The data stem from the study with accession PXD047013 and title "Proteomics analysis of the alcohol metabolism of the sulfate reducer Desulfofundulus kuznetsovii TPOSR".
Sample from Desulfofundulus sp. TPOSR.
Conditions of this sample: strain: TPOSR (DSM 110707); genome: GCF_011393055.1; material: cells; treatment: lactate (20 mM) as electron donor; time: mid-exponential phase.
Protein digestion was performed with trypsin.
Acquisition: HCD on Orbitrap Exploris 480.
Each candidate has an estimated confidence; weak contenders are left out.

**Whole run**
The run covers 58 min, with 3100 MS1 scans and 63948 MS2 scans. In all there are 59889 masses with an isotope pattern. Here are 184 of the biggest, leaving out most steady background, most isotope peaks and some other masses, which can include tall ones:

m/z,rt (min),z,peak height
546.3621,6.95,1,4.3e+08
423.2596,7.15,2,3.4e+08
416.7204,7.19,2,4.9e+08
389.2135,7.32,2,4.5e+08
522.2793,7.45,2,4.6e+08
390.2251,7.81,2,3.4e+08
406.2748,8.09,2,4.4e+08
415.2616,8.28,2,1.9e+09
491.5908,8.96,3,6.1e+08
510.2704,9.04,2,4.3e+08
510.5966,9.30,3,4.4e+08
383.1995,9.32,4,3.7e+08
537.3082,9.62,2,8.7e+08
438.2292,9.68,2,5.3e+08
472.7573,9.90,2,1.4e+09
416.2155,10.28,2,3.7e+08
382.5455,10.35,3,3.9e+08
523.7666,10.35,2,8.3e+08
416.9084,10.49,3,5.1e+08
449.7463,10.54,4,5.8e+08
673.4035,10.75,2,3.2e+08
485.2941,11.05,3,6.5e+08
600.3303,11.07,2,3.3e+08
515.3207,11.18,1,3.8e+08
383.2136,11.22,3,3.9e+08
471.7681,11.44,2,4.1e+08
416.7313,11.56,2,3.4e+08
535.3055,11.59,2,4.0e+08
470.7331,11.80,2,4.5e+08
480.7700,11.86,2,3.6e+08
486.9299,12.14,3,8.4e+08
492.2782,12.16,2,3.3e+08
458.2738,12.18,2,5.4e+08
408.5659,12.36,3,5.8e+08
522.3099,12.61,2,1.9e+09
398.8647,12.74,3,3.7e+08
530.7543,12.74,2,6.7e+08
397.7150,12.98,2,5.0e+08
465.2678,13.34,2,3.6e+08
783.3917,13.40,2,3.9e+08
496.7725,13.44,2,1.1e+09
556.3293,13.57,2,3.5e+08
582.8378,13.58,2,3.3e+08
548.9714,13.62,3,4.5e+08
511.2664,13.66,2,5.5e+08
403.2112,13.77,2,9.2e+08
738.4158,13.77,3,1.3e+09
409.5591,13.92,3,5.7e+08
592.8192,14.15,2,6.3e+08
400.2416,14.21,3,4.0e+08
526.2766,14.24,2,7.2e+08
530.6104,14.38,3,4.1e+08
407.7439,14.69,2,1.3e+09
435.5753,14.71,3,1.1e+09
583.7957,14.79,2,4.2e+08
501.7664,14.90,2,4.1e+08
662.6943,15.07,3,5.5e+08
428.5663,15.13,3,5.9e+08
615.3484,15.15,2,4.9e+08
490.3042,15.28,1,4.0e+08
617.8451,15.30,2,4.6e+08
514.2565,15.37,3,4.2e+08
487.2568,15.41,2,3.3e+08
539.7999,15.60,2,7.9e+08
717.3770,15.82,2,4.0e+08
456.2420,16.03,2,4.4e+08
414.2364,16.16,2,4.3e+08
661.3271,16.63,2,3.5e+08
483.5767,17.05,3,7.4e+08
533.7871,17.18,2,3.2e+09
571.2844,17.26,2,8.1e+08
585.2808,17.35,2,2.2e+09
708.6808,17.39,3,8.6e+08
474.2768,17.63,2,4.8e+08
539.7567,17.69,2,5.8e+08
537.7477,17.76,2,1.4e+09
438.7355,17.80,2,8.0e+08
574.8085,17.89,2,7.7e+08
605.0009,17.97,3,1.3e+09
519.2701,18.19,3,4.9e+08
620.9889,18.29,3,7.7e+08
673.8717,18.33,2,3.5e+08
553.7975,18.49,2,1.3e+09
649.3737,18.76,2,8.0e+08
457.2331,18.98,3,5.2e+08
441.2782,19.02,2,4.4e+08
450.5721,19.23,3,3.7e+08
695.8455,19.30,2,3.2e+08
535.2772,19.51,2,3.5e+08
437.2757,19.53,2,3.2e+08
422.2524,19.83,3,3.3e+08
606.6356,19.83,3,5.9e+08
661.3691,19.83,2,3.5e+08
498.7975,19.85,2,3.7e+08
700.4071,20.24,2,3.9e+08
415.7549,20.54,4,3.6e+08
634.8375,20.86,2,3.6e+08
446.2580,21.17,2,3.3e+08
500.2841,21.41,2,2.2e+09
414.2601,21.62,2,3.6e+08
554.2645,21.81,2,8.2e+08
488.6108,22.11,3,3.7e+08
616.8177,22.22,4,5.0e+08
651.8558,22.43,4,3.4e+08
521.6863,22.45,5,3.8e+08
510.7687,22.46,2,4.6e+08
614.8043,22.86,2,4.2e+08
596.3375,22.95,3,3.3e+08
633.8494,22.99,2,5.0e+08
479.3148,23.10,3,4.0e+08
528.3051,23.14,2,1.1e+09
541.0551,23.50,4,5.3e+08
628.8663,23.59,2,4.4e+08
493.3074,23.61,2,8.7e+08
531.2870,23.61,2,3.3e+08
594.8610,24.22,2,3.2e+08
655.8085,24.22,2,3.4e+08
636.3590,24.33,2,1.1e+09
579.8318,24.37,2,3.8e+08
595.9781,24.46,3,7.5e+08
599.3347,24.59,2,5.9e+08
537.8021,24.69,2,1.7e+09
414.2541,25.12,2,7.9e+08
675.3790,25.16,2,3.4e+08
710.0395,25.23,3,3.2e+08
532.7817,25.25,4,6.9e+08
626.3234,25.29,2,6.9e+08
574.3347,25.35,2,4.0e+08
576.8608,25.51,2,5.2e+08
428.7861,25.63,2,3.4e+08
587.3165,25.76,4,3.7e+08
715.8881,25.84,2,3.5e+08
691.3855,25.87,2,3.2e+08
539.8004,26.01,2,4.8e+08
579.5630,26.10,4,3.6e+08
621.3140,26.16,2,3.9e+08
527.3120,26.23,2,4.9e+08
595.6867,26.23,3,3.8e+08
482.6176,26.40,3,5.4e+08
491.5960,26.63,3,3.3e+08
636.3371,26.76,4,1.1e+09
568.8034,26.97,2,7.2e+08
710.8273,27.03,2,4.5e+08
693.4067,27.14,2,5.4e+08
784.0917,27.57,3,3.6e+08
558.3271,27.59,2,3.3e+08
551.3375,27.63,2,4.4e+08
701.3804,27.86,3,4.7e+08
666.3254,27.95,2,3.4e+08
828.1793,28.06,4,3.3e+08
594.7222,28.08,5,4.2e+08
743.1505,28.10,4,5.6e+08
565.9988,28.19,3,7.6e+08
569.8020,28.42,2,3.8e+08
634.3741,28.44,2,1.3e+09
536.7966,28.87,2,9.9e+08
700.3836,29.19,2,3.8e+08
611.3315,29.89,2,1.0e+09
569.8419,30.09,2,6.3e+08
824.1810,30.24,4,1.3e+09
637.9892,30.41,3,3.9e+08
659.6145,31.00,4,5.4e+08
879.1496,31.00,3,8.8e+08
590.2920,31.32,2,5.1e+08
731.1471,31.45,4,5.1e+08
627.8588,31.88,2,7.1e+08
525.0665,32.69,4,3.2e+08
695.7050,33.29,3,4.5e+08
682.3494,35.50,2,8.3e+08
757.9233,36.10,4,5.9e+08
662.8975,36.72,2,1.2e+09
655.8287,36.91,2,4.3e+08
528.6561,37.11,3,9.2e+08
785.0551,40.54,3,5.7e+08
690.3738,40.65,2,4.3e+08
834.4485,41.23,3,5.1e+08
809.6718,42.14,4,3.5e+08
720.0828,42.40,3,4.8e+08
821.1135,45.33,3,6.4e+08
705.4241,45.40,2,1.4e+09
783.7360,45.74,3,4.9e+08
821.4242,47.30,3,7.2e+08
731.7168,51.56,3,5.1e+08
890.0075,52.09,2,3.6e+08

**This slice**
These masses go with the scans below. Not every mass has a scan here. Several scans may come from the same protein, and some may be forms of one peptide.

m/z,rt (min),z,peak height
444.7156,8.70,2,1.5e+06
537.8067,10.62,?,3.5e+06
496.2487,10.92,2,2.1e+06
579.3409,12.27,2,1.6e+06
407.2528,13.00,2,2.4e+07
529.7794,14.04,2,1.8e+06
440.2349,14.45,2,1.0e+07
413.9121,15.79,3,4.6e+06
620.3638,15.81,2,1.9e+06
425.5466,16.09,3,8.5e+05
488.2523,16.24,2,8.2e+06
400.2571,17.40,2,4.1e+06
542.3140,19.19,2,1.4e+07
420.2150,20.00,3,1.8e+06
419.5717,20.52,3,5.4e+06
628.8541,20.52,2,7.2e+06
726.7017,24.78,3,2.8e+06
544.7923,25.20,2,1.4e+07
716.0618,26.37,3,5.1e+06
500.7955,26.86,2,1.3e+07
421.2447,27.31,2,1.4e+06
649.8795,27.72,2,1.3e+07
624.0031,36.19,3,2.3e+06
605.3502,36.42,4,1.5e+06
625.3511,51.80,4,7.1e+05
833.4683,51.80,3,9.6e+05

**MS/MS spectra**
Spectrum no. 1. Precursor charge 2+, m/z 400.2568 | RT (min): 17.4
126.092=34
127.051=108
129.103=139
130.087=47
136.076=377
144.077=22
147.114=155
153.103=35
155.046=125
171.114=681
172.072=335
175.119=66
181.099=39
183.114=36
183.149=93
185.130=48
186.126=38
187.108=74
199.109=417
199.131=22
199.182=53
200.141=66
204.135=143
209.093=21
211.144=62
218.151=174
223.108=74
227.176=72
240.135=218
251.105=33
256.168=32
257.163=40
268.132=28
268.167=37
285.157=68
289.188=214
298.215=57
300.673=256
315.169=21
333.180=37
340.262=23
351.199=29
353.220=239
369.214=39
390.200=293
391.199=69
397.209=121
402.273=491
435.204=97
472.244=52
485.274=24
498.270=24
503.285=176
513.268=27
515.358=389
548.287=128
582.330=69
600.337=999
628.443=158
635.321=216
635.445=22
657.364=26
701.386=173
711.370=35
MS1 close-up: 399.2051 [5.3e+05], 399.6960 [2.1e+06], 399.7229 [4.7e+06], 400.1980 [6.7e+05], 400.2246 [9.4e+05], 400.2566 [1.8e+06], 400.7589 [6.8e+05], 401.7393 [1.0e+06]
Peptide call: GNIILAAK
Confidence: 0.99
Alternatives: none found
Fragment ions: 129.103 (y1-H2O), 130.087 (y1-NH3), 144.077 (a2), 147.114 (y1), 155.046 (b2-NH3), 172.072 (b2), 200.141 (y2-H2O), 218.151 (y2), 256.168 (internal LAA), 257.163 (a3), 268.132 (b3-NH3), 285.157 (b3), 289.188 (y3), 298.215 (internal ILA), 340.262 (internal IIL), 402.273 (y4), 515.358 (y5), 628.443 (y6)

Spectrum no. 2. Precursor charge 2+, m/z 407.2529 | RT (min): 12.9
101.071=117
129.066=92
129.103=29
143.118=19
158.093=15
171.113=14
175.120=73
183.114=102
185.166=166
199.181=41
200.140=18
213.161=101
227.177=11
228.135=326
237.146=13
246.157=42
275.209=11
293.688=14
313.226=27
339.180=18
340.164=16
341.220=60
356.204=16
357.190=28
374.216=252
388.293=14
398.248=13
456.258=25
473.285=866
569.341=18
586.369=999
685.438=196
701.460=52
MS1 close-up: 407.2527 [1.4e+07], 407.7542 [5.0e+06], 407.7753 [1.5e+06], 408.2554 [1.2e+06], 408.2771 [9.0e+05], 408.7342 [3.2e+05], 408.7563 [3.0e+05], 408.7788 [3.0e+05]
Peptide call: GAVLVQAR
Confidence: 0.99
Alternatives: none found
Fragment ions: 101.071 (a2), 129.066 (b2), 143.118 (internal AV-CO), 158.093 (y1-NH3), 171.113 (internal AV), 175.120 (y1), 185.166 (internal VL-CO), 200.140 (a3), 213.161 (internal VL), 228.135 (b3), 237.146 (y4(2+)), 246.157 (y2), 293.688 (y5(2+)), 313.226 (a4), 341.220 (b4), 356.204 (y3-H2O), 357.190 (y3-NH3), 374.216 (y3), 398.248 (prec-H2O(2+)), 456.258 (y4-NH3), 473.285 (y4), 569.341 (y5-NH3), 586.369 (y5), 685.438 (y6)

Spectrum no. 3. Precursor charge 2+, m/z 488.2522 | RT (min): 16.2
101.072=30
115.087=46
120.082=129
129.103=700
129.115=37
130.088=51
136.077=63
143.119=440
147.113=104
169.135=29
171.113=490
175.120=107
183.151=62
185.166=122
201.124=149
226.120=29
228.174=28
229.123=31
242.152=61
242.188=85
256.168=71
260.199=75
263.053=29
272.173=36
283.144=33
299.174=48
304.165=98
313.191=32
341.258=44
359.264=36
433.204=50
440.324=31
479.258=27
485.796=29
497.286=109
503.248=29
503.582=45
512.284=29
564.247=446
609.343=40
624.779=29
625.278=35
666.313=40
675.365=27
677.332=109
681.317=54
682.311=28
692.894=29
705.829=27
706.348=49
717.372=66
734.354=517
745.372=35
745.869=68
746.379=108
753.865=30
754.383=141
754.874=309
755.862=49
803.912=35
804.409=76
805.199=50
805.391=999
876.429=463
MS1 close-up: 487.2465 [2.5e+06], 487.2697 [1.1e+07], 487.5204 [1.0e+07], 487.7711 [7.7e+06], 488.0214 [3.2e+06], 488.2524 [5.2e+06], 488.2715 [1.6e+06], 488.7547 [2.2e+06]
Peptide call: VAAGIMEER
Confidence: 0.99
Alternatives: none found
Fragment ions: 129.115 (immonium R), 143.119 (a2), 171.113 (b2), 175.120 (y1), 242.152 (b3), 299.174 (b4), 304.165 (y2), 313.191 (internal AAGI), 433.204 (y3), 564.247 (y4), 677.332 (y5), 734.354 (y6), 805.391 (y7), 876.429 (y8)

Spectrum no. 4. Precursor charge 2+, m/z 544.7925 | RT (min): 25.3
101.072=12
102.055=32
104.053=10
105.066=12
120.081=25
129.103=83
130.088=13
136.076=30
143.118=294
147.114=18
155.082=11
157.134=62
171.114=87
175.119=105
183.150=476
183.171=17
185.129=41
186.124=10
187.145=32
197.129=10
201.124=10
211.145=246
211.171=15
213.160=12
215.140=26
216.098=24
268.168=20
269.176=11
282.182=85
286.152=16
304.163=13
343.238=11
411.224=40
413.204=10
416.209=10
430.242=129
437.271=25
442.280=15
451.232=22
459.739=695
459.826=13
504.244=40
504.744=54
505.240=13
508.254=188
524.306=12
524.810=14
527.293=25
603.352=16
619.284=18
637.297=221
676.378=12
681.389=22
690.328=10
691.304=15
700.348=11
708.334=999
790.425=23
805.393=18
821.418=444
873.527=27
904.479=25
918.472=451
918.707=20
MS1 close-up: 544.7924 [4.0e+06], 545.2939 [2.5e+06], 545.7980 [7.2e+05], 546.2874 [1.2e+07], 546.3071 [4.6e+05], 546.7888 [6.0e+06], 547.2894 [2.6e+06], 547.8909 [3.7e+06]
Peptide call: AVPLAEGFER
Confidence: 0.99
Alternatives: none found
Fragment ions: 102.055 (immonium E), 120.081 (immonium F), 143.118 (a2), 157.134 (internal LA-CO), 171.114 (b2), 175.119 (y1), 183.150 (internal PL-CO), 185.129 (internal LA), 197.129 (internal VP), 211.145 (internal PL), 268.168 (b3), 282.182 (internal PLA), 286.152 (y2-H2O), 304.163 (y2), 411.224 (internal PLAE), 451.232 (y3), 459.739 (y8(2+)), 508.254 (y4), 619.284 (y5-H2O), 637.297 (y5), 690.328 (y6-H2O), 691.304 (y6-NH3), 708.334 (y6), 821.418 (y7), 918.472 (y8)

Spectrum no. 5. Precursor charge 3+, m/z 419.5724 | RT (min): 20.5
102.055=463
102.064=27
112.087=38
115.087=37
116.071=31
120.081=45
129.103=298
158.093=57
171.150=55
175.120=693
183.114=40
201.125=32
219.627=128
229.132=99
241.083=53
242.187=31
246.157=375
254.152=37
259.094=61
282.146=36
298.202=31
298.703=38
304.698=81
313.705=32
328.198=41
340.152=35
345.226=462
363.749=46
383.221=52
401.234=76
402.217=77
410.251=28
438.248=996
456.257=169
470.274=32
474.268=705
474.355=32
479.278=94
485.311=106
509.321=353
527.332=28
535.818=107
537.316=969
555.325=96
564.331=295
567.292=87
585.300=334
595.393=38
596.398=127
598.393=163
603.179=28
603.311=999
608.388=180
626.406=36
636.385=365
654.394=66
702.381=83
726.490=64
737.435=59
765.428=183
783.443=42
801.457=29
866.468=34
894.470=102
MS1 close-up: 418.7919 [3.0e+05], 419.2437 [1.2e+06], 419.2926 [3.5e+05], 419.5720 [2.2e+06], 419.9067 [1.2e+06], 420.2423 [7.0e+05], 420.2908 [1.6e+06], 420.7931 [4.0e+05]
Peptide call: EGLRVVEEVAR
Confidence: 0.99
Alternatives: none found
Fragment ions: 102.055 (a1), 112.087 (immonium R-NH3), 158.093 (y1-NH3), 175.120 (y1), 219.627 (b4-H2O(2+)), 229.132 (y2-NH3), 241.083 (internal EE-H2O), 246.157 (y2), 259.094 (internal EE), 282.146 (b3-H2O), 328.198 (y3-NH3), 345.226 (y3), 383.221 (b7-H2O(2+)), 401.234 (y7(2+)), 438.248 (b4-H2O), 456.257 (b4), 470.274 (y8-H2O(2+)), 474.268 (y4), 479.278 (y8(2+)), 527.332 (a5), 535.818 (y9(2+)), 537.316 (b5-H2O), 555.325 (b5), 564.331 (y10(2+)), 585.300 (y5-H2O), 603.311 (y5), 636.385 (b6-H2O), 654.394 (b6), 702.381 (y6), 765.428 (b7-H2O), 783.443 (b7), 801.457 (y7), 894.470 (b8-H2O)

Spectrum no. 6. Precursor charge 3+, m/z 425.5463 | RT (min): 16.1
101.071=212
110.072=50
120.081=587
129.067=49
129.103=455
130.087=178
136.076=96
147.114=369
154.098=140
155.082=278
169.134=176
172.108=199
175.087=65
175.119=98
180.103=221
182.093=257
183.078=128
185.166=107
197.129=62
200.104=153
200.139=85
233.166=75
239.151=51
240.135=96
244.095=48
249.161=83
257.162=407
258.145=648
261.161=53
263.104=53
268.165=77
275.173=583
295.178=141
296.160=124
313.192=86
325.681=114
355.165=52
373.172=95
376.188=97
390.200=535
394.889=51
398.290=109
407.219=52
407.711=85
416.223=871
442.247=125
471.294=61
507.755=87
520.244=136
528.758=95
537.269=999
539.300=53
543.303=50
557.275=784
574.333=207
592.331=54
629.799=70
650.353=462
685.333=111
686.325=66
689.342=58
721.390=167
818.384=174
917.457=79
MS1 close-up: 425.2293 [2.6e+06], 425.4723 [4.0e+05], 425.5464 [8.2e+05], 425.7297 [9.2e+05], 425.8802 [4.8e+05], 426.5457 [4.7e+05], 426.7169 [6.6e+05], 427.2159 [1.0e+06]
Peptide call: LM[+15.9949]PVETFHER
Confidence: 0.90
Alternatives: none found
Fragment ions: 110.072 (immonium H), 120.081 (immonium F), 175.119 (y1), 197.129 (b2-CH4SO), 507.755 (y8(2+)), 689.342 (y5), 818.384 (y6), 917.457 (y7)

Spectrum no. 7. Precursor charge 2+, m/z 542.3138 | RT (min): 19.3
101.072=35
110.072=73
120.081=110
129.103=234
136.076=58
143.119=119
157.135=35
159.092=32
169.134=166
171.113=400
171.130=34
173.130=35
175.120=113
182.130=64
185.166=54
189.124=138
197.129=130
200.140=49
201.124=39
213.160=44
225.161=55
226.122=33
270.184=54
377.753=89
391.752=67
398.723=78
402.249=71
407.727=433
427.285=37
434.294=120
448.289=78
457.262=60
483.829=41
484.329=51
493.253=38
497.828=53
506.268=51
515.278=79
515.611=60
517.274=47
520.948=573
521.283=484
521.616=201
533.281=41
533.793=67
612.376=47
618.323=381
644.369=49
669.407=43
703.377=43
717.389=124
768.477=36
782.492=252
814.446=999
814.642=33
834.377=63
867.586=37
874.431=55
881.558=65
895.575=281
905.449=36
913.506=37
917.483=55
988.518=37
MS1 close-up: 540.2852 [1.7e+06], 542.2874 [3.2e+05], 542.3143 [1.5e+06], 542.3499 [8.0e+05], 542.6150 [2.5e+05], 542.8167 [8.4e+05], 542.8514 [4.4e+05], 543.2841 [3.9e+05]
Peptide call: VAVPVTDVAGR
Confidence: 0.99
Alternatives: none found
Fragment ions: 143.119 (a2), 169.134 (internal VP-CO), 171.113 (b2), 173.130 (internal VT-CO), 175.120 (y1), 197.129 (internal VP), 201.124 (internal VT), 270.184 (b3), 398.723 (y8-H2O(2+)), 402.249 (y4), 407.727 (y8(2+)), 448.289 (b5-H2O), 457.262 (y9(2+)), 517.274 (y5), 618.323 (y6), 717.389 (y7), 814.446 (y8), 913.506 (y9)

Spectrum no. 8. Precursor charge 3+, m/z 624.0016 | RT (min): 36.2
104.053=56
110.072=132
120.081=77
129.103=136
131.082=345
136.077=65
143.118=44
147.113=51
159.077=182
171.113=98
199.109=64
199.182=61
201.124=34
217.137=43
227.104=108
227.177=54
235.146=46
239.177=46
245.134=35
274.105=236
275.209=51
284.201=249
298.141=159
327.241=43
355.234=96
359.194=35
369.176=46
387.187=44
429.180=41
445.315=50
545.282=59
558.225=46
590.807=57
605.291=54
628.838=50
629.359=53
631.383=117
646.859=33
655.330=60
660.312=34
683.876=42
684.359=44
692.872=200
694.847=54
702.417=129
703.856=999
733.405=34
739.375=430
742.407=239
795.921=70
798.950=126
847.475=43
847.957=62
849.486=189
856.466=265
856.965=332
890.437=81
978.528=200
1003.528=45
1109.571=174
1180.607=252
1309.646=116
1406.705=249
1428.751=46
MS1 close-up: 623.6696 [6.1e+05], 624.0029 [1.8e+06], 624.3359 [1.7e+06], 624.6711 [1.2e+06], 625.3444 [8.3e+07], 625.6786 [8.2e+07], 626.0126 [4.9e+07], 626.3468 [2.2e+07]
Peptide call: SADLVQVLREVDNFHK
Confidence: 0.99
Alternatives: none found
Fragment ions: 110.072 (immonium H), 120.081 (immonium F), 129.103 (y1-H2O), 131.082 (a2), 147.113 (y1), 159.077 (b2), 274.105 (b3), 359.194 (a4), 369.176 (b4-H2O), 387.187 (b4), 545.282 (y4), 628.838 (y10(2+)), 660.312 (y5), 684.359 (y11-NH3(2+)), 692.872 (y11(2+)), 733.405 (y12-H2O(2+)), 742.407 (y12(2+)), 798.950 (y13(2+)), 847.957 (y14-NH3(2+)), 856.466 (y14(2+)), 856.965 (y14(2+)+i)

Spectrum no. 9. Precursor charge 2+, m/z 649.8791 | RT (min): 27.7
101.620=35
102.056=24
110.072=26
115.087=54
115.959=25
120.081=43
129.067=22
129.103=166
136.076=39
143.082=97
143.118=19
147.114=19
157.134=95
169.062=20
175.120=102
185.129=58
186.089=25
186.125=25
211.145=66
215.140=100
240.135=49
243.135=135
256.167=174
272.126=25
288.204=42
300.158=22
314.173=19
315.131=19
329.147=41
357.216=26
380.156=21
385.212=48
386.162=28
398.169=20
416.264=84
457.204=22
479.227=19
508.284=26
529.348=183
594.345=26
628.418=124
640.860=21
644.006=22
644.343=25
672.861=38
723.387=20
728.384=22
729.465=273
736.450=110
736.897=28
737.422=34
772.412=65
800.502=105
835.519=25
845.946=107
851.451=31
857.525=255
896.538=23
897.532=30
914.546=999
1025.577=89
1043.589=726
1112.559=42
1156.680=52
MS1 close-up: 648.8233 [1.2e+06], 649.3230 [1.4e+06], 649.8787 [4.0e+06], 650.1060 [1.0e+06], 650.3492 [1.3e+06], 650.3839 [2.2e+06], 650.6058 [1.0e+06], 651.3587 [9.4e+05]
Peptide call: AAIEGGATVIQLR
Confidence: 0.99
Alternatives: none found
Fragment ions: 102.056 (immonium E), 115.087 (a2), 129.067 (internal GA), 143.082 (b2), 157.134 (internal AI-CO), 175.120 (y1), 185.129 (internal AI), 186.089 (internal GGA), 215.140 (internal IE-CO), 243.135 (internal IE), 256.167 (b3), 288.204 (y2), 300.158 (internal IEG), 314.173 (internal AIE), 315.131 (internal EGGA), 357.216 (a4), 385.212 (b4), 416.264 (y3), 529.348 (y4), 628.418 (y5), 729.465 (y6), 800.502 (y7), 857.525 (y8), 896.538 (y9-H2O), 914.546 (y9), 1025.577 (y10-H2O), 1043.589 (y10), 1156.680 (y11)

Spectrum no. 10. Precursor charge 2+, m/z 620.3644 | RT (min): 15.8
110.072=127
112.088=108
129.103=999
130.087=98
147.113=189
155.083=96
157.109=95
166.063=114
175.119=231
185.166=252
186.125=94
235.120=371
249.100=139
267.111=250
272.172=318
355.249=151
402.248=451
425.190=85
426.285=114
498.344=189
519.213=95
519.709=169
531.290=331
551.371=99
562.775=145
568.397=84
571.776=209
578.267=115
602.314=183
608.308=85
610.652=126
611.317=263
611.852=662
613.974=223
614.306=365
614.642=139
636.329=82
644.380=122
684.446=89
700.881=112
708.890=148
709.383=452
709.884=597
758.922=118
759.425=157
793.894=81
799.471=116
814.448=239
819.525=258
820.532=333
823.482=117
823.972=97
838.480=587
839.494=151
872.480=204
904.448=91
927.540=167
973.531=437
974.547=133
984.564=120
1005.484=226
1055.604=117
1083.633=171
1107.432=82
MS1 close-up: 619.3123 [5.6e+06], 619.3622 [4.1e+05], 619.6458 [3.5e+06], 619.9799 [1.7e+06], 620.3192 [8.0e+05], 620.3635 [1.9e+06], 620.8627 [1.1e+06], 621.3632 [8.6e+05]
Compared with scan 7, the neutral mass is about 156.10 Da heavier. Recurring here: scan 7's y1, y4 and y8. Moved by the same mass: scan 7's b3 to 426.285 (b4 here).
Peptide call: RVAVPVTDVAGR
Confidence: 0.90
Alternatives: none found
Fragment ions: 112.088 (immonium R-NH3), 157.109 (y1-H2O), 175.119 (y1), 402.248 (y4), 426.285 (b4), 611.852 (prec-NH3(2+)), 814.448 (y8), 838.480 (b8), 984.564 (y10), 1083.633 (y11)

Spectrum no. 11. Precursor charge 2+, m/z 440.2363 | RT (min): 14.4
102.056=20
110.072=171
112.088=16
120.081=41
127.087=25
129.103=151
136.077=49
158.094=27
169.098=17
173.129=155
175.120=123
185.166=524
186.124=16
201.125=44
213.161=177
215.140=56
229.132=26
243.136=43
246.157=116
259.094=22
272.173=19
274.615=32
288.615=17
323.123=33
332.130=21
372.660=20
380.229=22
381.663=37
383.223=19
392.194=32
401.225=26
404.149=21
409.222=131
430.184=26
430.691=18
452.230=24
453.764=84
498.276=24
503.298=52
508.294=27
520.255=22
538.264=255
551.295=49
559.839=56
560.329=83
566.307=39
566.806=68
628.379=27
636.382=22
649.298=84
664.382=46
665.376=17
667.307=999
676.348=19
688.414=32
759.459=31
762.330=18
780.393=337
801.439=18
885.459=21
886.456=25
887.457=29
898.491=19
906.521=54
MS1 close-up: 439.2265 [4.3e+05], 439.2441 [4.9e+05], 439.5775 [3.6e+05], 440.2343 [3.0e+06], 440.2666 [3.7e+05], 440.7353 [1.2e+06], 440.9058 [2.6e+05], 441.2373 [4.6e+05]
Peptide call: VLEEYAR
Confidence: 0.99
Alternatives: none found
Fragment ions: 102.056 (immonium E), 112.088 (immonium R-NH3), 136.077 (immonium Y), 158.094 (y1-NH3), 175.120 (y1), 185.166 (a2), 213.161 (b2), 215.140 (internal LE-CO), 229.132 (y2-NH3), 243.136 (internal LE), 246.157 (y2), 259.094 (internal EE), 392.194 (y3-NH3), 409.222 (y3), 520.255 (y4-H2O), 538.264 (y4), 649.298 (y5-H2O), 667.307 (y5), 780.393 (y6)
Apparently also in the isolation window: HGEDHSVPPHLVNYR [z=4] - 452.230 (y3), 551.295 (y4), 664.382 (y5), 801.439 (y6), 898.491 (y7)

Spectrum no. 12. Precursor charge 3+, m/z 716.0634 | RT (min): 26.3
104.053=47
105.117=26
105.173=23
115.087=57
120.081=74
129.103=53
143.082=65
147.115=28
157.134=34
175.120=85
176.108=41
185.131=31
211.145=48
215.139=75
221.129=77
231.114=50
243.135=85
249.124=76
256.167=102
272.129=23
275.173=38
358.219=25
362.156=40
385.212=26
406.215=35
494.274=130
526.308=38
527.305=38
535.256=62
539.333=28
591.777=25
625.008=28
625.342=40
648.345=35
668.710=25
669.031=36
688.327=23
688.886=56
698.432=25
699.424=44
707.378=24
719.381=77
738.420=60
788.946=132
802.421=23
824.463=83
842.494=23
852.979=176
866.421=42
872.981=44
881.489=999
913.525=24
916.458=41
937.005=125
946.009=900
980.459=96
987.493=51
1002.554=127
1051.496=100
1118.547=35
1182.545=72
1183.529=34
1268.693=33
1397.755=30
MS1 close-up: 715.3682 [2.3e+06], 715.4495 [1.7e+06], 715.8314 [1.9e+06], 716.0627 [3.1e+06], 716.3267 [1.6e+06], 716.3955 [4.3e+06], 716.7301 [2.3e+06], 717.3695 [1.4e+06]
Against scan 9, the neutral mass is about 847.42 Da heavier. The peaks in common include that scan's b2, b3, b4 and y1.
Peptide call: AAIEGGATVIQLREKDFTAR
Confidence: 0.99
Alternatives: none found
Fragment ions: 115.087 (a2), 120.081 (immonium F), 143.082 (b2), 157.134 (internal AI-CO), 175.120 (y1), 185.131 (internal AI), 215.139 (internal IE-CO), 243.135 (internal IE), 256.167 (b3), 385.212 (b4), 494.274 (y4), 688.886 (y11(2+)), 719.381 (y6-H2O), 738.420 (y12(2+)), 788.946 (y13(2+)), 824.463 (y14(2+)), 852.979 (y15(2+)), 872.981 (y16-NH3(2+)), 881.489 (y16(2+)), 937.005 (y17-H2O(2+)), 946.009 (y17(2+)), 1002.554 (y18(2+))
Apparently also in the isolation window: FTMANM[+15.9949]AIEMGAK [z=2] - 249.124 (b2), 275.173 (y3), 406.215 (y4), 535.256 (y5), 648.345 (y6), 980.459 (y9), 1051.496 (y10)

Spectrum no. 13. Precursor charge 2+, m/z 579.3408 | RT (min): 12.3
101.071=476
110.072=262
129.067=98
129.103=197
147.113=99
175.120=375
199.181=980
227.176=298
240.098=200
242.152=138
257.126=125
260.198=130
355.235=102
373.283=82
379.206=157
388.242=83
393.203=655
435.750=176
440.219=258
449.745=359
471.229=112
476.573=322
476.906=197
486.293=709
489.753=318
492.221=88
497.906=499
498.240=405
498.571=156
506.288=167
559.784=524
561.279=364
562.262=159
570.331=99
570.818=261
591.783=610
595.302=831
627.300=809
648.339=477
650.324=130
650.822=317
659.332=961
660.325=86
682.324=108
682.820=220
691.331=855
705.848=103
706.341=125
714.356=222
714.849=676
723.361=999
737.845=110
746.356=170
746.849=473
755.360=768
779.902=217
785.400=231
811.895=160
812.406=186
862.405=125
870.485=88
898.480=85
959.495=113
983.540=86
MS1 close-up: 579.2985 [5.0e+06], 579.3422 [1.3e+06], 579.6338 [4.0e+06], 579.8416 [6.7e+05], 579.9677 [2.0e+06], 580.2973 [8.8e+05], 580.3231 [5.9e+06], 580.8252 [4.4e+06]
Peptide call: RAWPHHILK
Confidence: 0.90
Alternatives: none found
Fragment ions: 110.072 (immonium H), 129.103 (y1-H2O), 147.113 (y1), 260.198 (y2), 373.283 (y3), 393.203 (b6(2+)), 449.745 (b7(2+)), 506.288 (b8(2+)), 570.331 (prec-H2O(2+)), 648.339 (b5), 785.400 (b6), 870.485 (a7), 898.480 (b7)

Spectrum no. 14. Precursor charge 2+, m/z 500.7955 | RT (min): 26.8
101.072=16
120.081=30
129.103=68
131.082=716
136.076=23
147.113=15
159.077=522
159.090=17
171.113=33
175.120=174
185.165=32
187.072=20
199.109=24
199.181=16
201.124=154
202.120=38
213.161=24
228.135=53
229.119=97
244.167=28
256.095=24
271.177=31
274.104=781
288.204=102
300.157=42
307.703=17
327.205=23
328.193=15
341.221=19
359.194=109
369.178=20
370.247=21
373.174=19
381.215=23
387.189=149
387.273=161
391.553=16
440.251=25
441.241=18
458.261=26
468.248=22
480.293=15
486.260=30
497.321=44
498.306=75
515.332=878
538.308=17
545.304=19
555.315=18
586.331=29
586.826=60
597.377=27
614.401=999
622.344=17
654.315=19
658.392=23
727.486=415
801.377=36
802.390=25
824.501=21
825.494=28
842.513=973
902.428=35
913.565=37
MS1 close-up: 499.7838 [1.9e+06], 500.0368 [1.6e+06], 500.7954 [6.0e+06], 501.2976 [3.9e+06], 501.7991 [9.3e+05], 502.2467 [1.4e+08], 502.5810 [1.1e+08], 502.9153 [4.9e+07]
Relative to scan 8, this peptide measures about 869.41 Da lighter. Recurring here: that scan's b2, b3 and b4. Shifted by that mass, divided by the ion's charge: scan 8's y12(2+) to 307.703 (y5(2+) here).
Peptide call: SADLVQVLR
Confidence: 0.99
Alternatives: none found
Fragment ions: 101.072 (immonium Q), 131.082 (a2), 159.077 (b2), 175.120 (y1), 185.165 (internal LV-CO), 187.072 (internal AD), 201.124 (internal DL-CO), 213.161 (internal LV), 228.135 (internal VQ), 229.119 (internal DL), 256.095 (b3-H2O), 271.177 (y2-NH3), 274.104 (b3), 288.204 (y2), 300.157 (internal ADL), 307.703 (y5(2+)), 327.205 (internal VQV), 341.221 (internal LVQ), 359.194 (a4), 369.178 (b4-H2O), 370.247 (y3-NH3), 387.189 (b4), 387.273 (y3), 458.261 (a5), 468.248 (b5-H2O), 486.260 (b5), 497.321 (y4-H2O), 498.306 (y4-NH3), 515.332 (y4), 597.377 (y5-NH3), 614.401 (y5), 727.486 (y6), 824.501 (y7-H2O), 825.494 (y7-NH3), 842.513 (y7)

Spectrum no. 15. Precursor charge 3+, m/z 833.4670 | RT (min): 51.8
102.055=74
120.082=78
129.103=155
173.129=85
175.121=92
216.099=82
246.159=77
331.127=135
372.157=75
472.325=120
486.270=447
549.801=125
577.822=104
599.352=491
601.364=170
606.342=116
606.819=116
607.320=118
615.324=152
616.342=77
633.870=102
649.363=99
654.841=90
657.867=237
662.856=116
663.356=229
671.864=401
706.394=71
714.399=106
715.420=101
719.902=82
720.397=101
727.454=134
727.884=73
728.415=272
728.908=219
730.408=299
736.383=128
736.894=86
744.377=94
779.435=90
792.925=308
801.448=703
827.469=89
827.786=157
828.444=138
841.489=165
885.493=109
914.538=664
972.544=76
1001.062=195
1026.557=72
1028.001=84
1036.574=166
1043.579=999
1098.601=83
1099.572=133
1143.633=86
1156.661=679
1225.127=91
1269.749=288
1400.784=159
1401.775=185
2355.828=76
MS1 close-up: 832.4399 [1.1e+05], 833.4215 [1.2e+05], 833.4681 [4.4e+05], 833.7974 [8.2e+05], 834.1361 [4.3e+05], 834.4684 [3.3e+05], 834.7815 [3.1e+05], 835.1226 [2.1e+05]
Peptide call: RLTDIKNQEMLIEIAEELLAR
Confidence: 0.99
Alternatives: none found
Fragment ions: 102.055 (immonium E), 175.121 (y1), 246.159 (y2), 472.325 (y4), 486.270 (b4), 549.801 (b9(2+)), 599.352 (b5), 601.364 (y5), 615.324 (b10(2+)), 662.856 (b11-H2O(2+)), 663.356 (b11-NH3(2+)), 671.864 (b11(2+)), 719.902 (b12-NH3(2+)), 727.454 (b6), 728.415 (b12(2+)), 730.408 (y6), 792.925 (b13(2+)), 801.448 (y7), 827.469 (prec-H2O(3+)), 827.786 (prec-NH3(3+)), 841.489 (b7), 914.538 (y8), 1026.557 (y9-NH3), 1043.579 (y9), 1098.601 (b9), 1156.661 (y10), 1269.749 (y11), 1400.784 (y12)

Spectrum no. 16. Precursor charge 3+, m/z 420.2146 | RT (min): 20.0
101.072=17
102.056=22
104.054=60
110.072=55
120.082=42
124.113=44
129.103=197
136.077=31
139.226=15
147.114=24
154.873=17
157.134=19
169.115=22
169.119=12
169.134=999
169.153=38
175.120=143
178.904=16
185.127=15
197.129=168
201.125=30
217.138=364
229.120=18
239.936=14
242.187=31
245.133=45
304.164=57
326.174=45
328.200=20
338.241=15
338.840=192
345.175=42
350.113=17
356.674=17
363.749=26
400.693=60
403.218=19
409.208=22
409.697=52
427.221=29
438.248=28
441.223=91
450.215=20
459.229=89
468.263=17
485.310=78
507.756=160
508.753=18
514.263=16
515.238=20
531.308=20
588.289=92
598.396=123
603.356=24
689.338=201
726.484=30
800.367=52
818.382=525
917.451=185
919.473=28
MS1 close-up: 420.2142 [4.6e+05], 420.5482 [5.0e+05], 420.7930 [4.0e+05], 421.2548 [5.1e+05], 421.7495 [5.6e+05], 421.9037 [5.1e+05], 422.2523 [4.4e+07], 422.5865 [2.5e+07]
Relative to scan 6, this peptide measures about 16.00 Da lighter. The peaks in common include scan 6's y1, y5, y6, y7 and y8(2+).
Peptide call: LMPVETFHER
Confidence: 0.99
Alternatives: none found
Fragment ions: 102.056 (immonium E), 104.054 (immonium M), 110.072 (immonium H), 120.082 (immonium F), 169.134 (internal PV-CO), 175.120 (y1), 197.129 (internal PV), 201.125 (internal VE-CO), 217.138 (a2), 229.120 (internal VE), 245.133 (b2), 304.164 (y2), 326.174 (internal PVE), 338.840 (y8(3+)), 345.175 (y5(2+)), 400.693 (y6-H2O(2+)), 409.697 (y6(2+)), 427.221 (internal PVET), 441.223 (y3), 459.229 (y7(2+)), 507.756 (y8(2+)), 588.289 (y4), 689.338 (y5), 800.367 (y6-H2O), 818.382 (y6), 917.451 (y7)

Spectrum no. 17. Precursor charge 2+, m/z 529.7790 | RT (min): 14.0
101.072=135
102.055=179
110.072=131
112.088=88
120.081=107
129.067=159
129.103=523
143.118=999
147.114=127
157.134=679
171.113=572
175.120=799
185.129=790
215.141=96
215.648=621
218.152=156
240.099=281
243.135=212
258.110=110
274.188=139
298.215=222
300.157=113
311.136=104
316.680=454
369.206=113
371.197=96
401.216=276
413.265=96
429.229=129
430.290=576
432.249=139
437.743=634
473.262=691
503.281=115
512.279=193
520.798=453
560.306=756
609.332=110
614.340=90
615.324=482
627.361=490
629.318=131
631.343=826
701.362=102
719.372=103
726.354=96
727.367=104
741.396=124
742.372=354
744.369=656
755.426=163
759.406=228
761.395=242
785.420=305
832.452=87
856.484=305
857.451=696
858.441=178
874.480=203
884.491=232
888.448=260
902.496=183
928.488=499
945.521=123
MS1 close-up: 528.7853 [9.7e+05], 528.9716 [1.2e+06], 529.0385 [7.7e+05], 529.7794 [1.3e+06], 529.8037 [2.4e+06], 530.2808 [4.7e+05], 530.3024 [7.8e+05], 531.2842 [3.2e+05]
Peptide call: GLEQAGADVAK
Confidence: 0.99
Alternatives: none found
Fragment ions: 101.072 (immonium Q), 102.055 (immonium E), 129.103 (y1-H2O), 143.118 (a2), 147.114 (y1), 171.113 (b2), 218.152 (y2), 300.157 (b3), 371.197 (y8-H2O(2+)), 432.249 (y4), 503.281 (y5), 560.306 (y6), 631.343 (y7), 741.396 (y8-H2O), 742.372 (y8-NH3), 759.406 (y8), 888.448 (y9)
Apparently also in the isolation window: LALESDRVR [z=2] - 175.120 (y1), 185.129 (b2), 274.188 (y2), 298.215 (b3), 430.290 (y3), 629.318 (b6), 761.395 (y6), 785.420 (b7), 874.480 (y7), 884.491 (b8), 945.521 (y8)

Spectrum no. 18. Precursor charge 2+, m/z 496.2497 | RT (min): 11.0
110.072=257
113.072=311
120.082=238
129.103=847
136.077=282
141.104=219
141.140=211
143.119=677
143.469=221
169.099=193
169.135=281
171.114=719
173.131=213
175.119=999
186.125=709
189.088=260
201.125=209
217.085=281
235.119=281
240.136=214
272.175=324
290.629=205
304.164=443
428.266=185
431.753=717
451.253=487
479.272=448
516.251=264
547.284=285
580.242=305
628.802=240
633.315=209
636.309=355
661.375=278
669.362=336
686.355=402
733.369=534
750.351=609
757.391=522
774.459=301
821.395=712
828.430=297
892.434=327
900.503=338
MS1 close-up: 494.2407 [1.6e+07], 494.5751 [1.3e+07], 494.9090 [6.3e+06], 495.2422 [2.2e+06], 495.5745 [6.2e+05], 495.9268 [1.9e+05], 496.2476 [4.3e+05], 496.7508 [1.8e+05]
Compared with scan 3, this peptide measures about 16.00 Da heavier. Recurring here: that scan's b2, y1 and y2. Moved by the same mass: scan 3's y4 to 580.242, y6 to 750.351, y7 to 821.395, y8 to 892.434.
Peptide call: VAAGIM[+15.9949]EER
Confidence: 0.99
Alternatives: none found
Fragment ions: 143.119 (a2), 171.114 (b2), 175.119 (y1), 290.629 (y4(2+)), 304.164 (y2), 580.242 (y4), 686.355 (y6-CH4SO), 750.351 (y6), 757.391 (y7-CH4SO), 821.395 (y7), 828.430 (y8-CH4SO), 892.434 (y8)

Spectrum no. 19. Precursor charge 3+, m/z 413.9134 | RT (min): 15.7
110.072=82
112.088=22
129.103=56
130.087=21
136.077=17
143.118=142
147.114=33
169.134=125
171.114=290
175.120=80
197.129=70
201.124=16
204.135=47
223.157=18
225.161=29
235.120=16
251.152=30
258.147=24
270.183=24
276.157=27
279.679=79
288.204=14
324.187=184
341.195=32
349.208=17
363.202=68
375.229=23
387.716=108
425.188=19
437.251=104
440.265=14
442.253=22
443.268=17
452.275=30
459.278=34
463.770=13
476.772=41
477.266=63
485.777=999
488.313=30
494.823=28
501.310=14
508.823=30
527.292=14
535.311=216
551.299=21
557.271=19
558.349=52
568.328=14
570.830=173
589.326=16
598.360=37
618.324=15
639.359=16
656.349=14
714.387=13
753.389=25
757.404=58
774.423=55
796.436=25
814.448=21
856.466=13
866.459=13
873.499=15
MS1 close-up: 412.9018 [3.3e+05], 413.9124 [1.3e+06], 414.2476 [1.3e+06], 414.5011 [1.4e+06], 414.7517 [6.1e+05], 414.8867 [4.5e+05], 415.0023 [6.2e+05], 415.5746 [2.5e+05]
Compared with scan 7, the neutral mass is about 156.11 Da heavier. Recurring here: that scan's b2, b3 and y1. Moved by the same mass, divided by the ion's charge: scan 7's y4 to 558.349 (y5 here), y6 to 774.423 (y7 here), y7 to 873.499 (y8 here), y8(2+) to 485.777 (y9(2+) here), y9(2+) to 535.311 (y10(2+) here).
Peptide call: VAVPVTDVAGRR
Confidence: 0.99
Alternatives: none found
Fragment ions: 112.088 (immonium R-NH3), 143.118 (a2), 169.134 (internal VP-CO), 171.114 (b2), 175.120 (y1), 197.129 (internal VP), 201.124 (internal VT), 270.183 (b3), 279.679 (y5(2+)), 324.187 (y9(3+)), 387.716 (y7(2+)), 437.251 (y8(2+)), 442.253 (y4-NH3), 459.278 (y4), 476.772 (y9-H2O(2+)), 477.266 (y9-NH3(2+)), 485.777 (y9(2+)), 535.311 (y10(2+)), 558.349 (y5), 570.830 (y11(2+)), 656.349 (y6-NH3), 757.404 (y7-NH3), 774.423 (y7), 856.466 (y8-NH3), 873.499 (y8)

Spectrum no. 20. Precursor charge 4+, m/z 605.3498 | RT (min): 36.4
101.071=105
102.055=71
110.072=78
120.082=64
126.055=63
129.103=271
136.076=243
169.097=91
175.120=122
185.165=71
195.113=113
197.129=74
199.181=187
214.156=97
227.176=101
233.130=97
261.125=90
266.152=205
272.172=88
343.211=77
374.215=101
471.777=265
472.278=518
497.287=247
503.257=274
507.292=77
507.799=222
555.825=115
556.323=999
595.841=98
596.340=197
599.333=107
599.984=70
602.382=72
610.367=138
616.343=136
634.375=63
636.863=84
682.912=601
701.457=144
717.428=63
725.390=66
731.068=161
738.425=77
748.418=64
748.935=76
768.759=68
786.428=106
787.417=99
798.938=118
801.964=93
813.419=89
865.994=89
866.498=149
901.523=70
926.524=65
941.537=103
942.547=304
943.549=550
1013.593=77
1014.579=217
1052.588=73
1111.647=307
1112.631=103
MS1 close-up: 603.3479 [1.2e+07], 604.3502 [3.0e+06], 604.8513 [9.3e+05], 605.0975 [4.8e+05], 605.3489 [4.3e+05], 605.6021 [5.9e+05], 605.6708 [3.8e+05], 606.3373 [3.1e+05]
Peptide call: ILGPGKIIGISTHSVEQALEAQR selected as M+1
Confidence: 0.90
Alternatives: none found
Fragment ions: 101.071 (immonium Q), 102.055 (immonium E), 110.072 (immonium H), 175.120 (y1), 199.181 (a2), 227.176 (b2), 374.215 (y3), 503.257 (y4), 616.343 (y5), 731.068 (y21(3+)), 748.418 (b22(3+)), 768.759 (y22(3+)), 801.964 (b16(2+)), 813.419 (y15(2+)), 865.994 (b17(2+)), 866.498 (b17(2+)+i), 901.523 (b18(2+))

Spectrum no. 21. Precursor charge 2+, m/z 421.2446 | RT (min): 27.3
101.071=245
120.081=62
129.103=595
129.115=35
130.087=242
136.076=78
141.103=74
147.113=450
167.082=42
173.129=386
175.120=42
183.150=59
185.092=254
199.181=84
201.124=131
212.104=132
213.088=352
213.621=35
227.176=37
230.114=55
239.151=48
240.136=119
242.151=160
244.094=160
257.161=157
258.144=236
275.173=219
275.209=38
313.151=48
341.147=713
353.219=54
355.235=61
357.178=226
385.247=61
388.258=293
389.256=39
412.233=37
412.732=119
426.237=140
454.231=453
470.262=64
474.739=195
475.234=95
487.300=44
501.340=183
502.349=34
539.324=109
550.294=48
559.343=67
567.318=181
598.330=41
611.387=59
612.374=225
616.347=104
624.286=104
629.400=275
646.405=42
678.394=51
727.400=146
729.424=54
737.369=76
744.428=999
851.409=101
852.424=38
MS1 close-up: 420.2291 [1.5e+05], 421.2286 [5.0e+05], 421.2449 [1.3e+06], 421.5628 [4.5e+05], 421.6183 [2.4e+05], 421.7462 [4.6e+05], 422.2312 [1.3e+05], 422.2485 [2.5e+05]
Peptide call: PDQILQK
Confidence: 0.99
Alternatives: none found
Fragment ions: 101.071 (immonium Q), 129.103 (y1-H2O), 130.087 (y1-NH3), 147.113 (y1), 185.092 (a2), 199.181 (internal IL-CO), 213.088 (b2), 227.176 (internal IL), 242.151 (internal QI), 244.094 (internal DQ), 257.161 (y2-H2O), 258.144 (y2-NH3), 275.173 (y2), 313.151 (a3), 341.147 (b3), 355.235 (internal QIL), 357.178 (internal DQI), 388.258 (y3), 412.732 (prec-NH3(2+)), 426.237 (a4), 454.231 (b4), 470.262 (internal DQIL), 501.340 (y4), 539.324 (a5), 550.294 (b5-NH3), 567.318 (b5), 612.374 (y5-NH3), 629.400 (y5), 727.400 (y6-NH3), 744.428 (y6)

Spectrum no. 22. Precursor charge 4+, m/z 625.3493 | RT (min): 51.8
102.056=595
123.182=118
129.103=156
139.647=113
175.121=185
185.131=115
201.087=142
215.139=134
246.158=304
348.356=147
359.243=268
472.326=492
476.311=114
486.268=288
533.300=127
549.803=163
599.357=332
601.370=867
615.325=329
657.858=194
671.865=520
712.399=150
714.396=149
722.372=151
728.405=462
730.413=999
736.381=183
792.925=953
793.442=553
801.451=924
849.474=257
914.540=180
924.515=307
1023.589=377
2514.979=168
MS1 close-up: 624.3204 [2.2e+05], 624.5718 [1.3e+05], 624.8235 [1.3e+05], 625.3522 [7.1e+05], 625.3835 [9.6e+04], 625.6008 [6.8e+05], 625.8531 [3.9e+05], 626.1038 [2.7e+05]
Same neutral mass as scan 15, at another charge and at about the same time. Shared peaks include that scan's b13(2+), y1, y2, y4, y5, y6, y7 and y8.
Peptide call: RLTDIKNQEMLIEIAEELLAR
Confidence: 0.99
Alternatives: none found
Fragment ions: 102.056 (immonium E), 175.121 (y1), 185.131 (internal IA), 201.087 (internal AE), 215.139 (internal LT), 246.158 (y2), 359.243 (y3), 472.326 (y4), 486.268 (b4), 549.803 (b9(2+)), 599.357 (b5), 601.370 (y5), 615.325 (b10(2+)), 671.865 (b11(2+)), 712.399 (y6-H2O), 728.405 (b12(2+)), 730.413 (y6), 792.925 (b13(2+)), 801.451 (y7), 849.474 (b14(2+)), 914.540 (y8)

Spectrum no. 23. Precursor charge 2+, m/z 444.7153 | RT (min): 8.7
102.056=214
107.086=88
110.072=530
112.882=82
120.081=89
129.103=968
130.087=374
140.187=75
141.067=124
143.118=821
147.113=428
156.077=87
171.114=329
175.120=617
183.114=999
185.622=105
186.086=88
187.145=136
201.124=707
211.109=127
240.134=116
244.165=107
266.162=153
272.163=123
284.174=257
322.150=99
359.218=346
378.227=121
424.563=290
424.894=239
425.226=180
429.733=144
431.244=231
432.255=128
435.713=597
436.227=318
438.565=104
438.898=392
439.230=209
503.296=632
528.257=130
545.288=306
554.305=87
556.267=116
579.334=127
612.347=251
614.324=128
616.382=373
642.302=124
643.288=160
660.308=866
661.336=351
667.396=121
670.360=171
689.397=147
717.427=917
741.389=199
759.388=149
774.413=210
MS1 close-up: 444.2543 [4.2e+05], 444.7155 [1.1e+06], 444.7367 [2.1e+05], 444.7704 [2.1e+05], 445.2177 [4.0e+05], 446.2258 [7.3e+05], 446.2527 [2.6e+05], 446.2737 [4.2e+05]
Against scan 8, this peptide measures about 981.57 Da lighter. Shared peaks include that scan's y1, y4 and y5.
Peptide call: EVDNFHK
Confidence: 0.98
Alternatives: none found
Fragment ions: 102.056 (a1), 110.072 (immonium H), 120.081 (immonium F), 129.103 (y1-H2O), 130.087 (y1-NH3), 147.113 (y1), 201.124 (a2), 211.109 (b2-H2O), 266.162 (y2-H2O), 284.174 (y2), 322.150 (y5-NH3(2+)), 431.244 (y3), 435.713 (prec-H2O(2+)), 528.257 (y4-NH3), 545.288 (y4), 642.302 (y5-H2O), 643.288 (y5-NH3), 660.308 (y5), 759.388 (y6)
Apparently also in the isolation window: AVTIAKER [z=2] - 171.114 (b2), 175.120 (y1), 272.163 (b3), 503.296 (y4), 616.382 (y5), 717.427 (y6)

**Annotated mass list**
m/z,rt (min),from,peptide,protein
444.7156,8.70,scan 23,EVDNFHK,Uncharacterized protein (A0A1M6MPL8)
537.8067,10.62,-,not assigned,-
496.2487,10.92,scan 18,VAAGIM[+15.9949]EER,Negative regulator of flagellin synthesis (A0A1M6FYY7)
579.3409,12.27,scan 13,RAWPHHILK,Uncharacterized protein (A0A1M6MPL8)
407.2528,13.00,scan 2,GAVLVQAR,thiE
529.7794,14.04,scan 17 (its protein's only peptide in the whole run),GLEQAGADVAK,Outer membrane protein TolC (A0A1M6BZP4) (rests on one peptide)
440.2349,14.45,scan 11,VLEEYAR,thiE
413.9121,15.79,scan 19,VAVPVTDVAGRR,5-formyltetrahydrofolate cyclo-ligase (A0A1M6LVY5)
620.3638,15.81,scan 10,RVAVPVTDVAGR,5-formyltetrahydrofolate cyclo-ligase (A0A1M6LVY5)
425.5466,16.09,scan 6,LM[+15.9949]PVETFHER,"Malate/lactate/ureidoglycolate dehydrogenase, LDH2 family (A0A1M6CWV7)"
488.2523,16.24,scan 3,VAAGIMEER,Negative regulator of flagellin synthesis (A0A1M6FYY7)
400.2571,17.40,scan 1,GNIILAAK,"Malate/lactate/ureidoglycolate dehydrogenase, LDH2 family (A0A1M6CWV7)"
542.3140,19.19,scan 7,VAVPVTDVAGR,5-formyltetrahydrofolate cyclo-ligase (A0A1M6LVY5)
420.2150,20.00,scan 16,LMPVETFHER,"Malate/lactate/ureidoglycolate dehydrogenase, LDH2 family (A0A1M6CWV7)"
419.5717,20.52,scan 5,EGLRVVEEVAR,thiE
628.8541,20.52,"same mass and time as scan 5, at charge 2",EGLRVVEEVAR,thiE
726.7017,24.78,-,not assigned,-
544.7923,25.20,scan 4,AVPLAEGFER,"Malate/lactate/ureidoglycolate dehydrogenase, LDH2 family (A0A1M6CWV7)"
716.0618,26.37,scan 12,AAIEGGATVIQLREKDFTAR,thiE
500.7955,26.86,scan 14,SADLVQVLR,Uncharacterized protein (A0A1M6MPL8)
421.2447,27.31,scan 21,PDQILQK,Uncharacterized protein (A0A1M6MPL8)
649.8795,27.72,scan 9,AAIEGGATVIQLR,thiE
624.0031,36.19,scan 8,SADLVQVLREVDNFHK,Uncharacterized protein (A0A1M6MPL8)
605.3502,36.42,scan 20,ILGPGKIIGISTHSVEQALEAQR selected as M+1,thiE
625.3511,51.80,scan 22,RLTDIKNQEMLIEIAEELLAR,Uncharacterized protein (A0A1M6MPL8)
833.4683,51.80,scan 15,RLTDIKNQEMLIEIAEELLAR,Uncharacterized protein (A0A1M6MPL8)

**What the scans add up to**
- Scans 1, 4, 6 and 16: 3 peptides of Malate/lactate/ureidoglycolate dehydrogenase, LDH2 family (SAMN02745219_00780, A0A1M6CWV7, Desulfofundulus thermosubterraneus). These scans cover residues 183-190, 275-284 and 294-303 of its 347 residues.
- Scans 2, 5, 9, 11, 12 and 20: 6 peptides of Thiamine-phosphate synthase (thiE, A0A1M6JLT5, Desulfofundulus thermosubterraneus). These scans cover residues 76-86, 116-123, 161-167, 235-254 and 306-328 of its 421 residues.
- Scans 7, 10 and 19: 3 peptides of 5-formyltetrahydrofolate cyclo-ligase (SAMN02745219_03256, A0A1M6LVY5, Desulfofundulus thermosubterraneus). These scans cover residues 70-82 of its 191 residues.
- Scans 8, 13, 14, 15, 21, 22 and 23: 6 peptides of Uncharacterized protein (SAMN02745219_03494, A0A1M6MPL8, Desulfofundulus thermosubterraneus). These scans cover residues 2-17, 128-136, 139-145 and 180-200 of its 200 residues.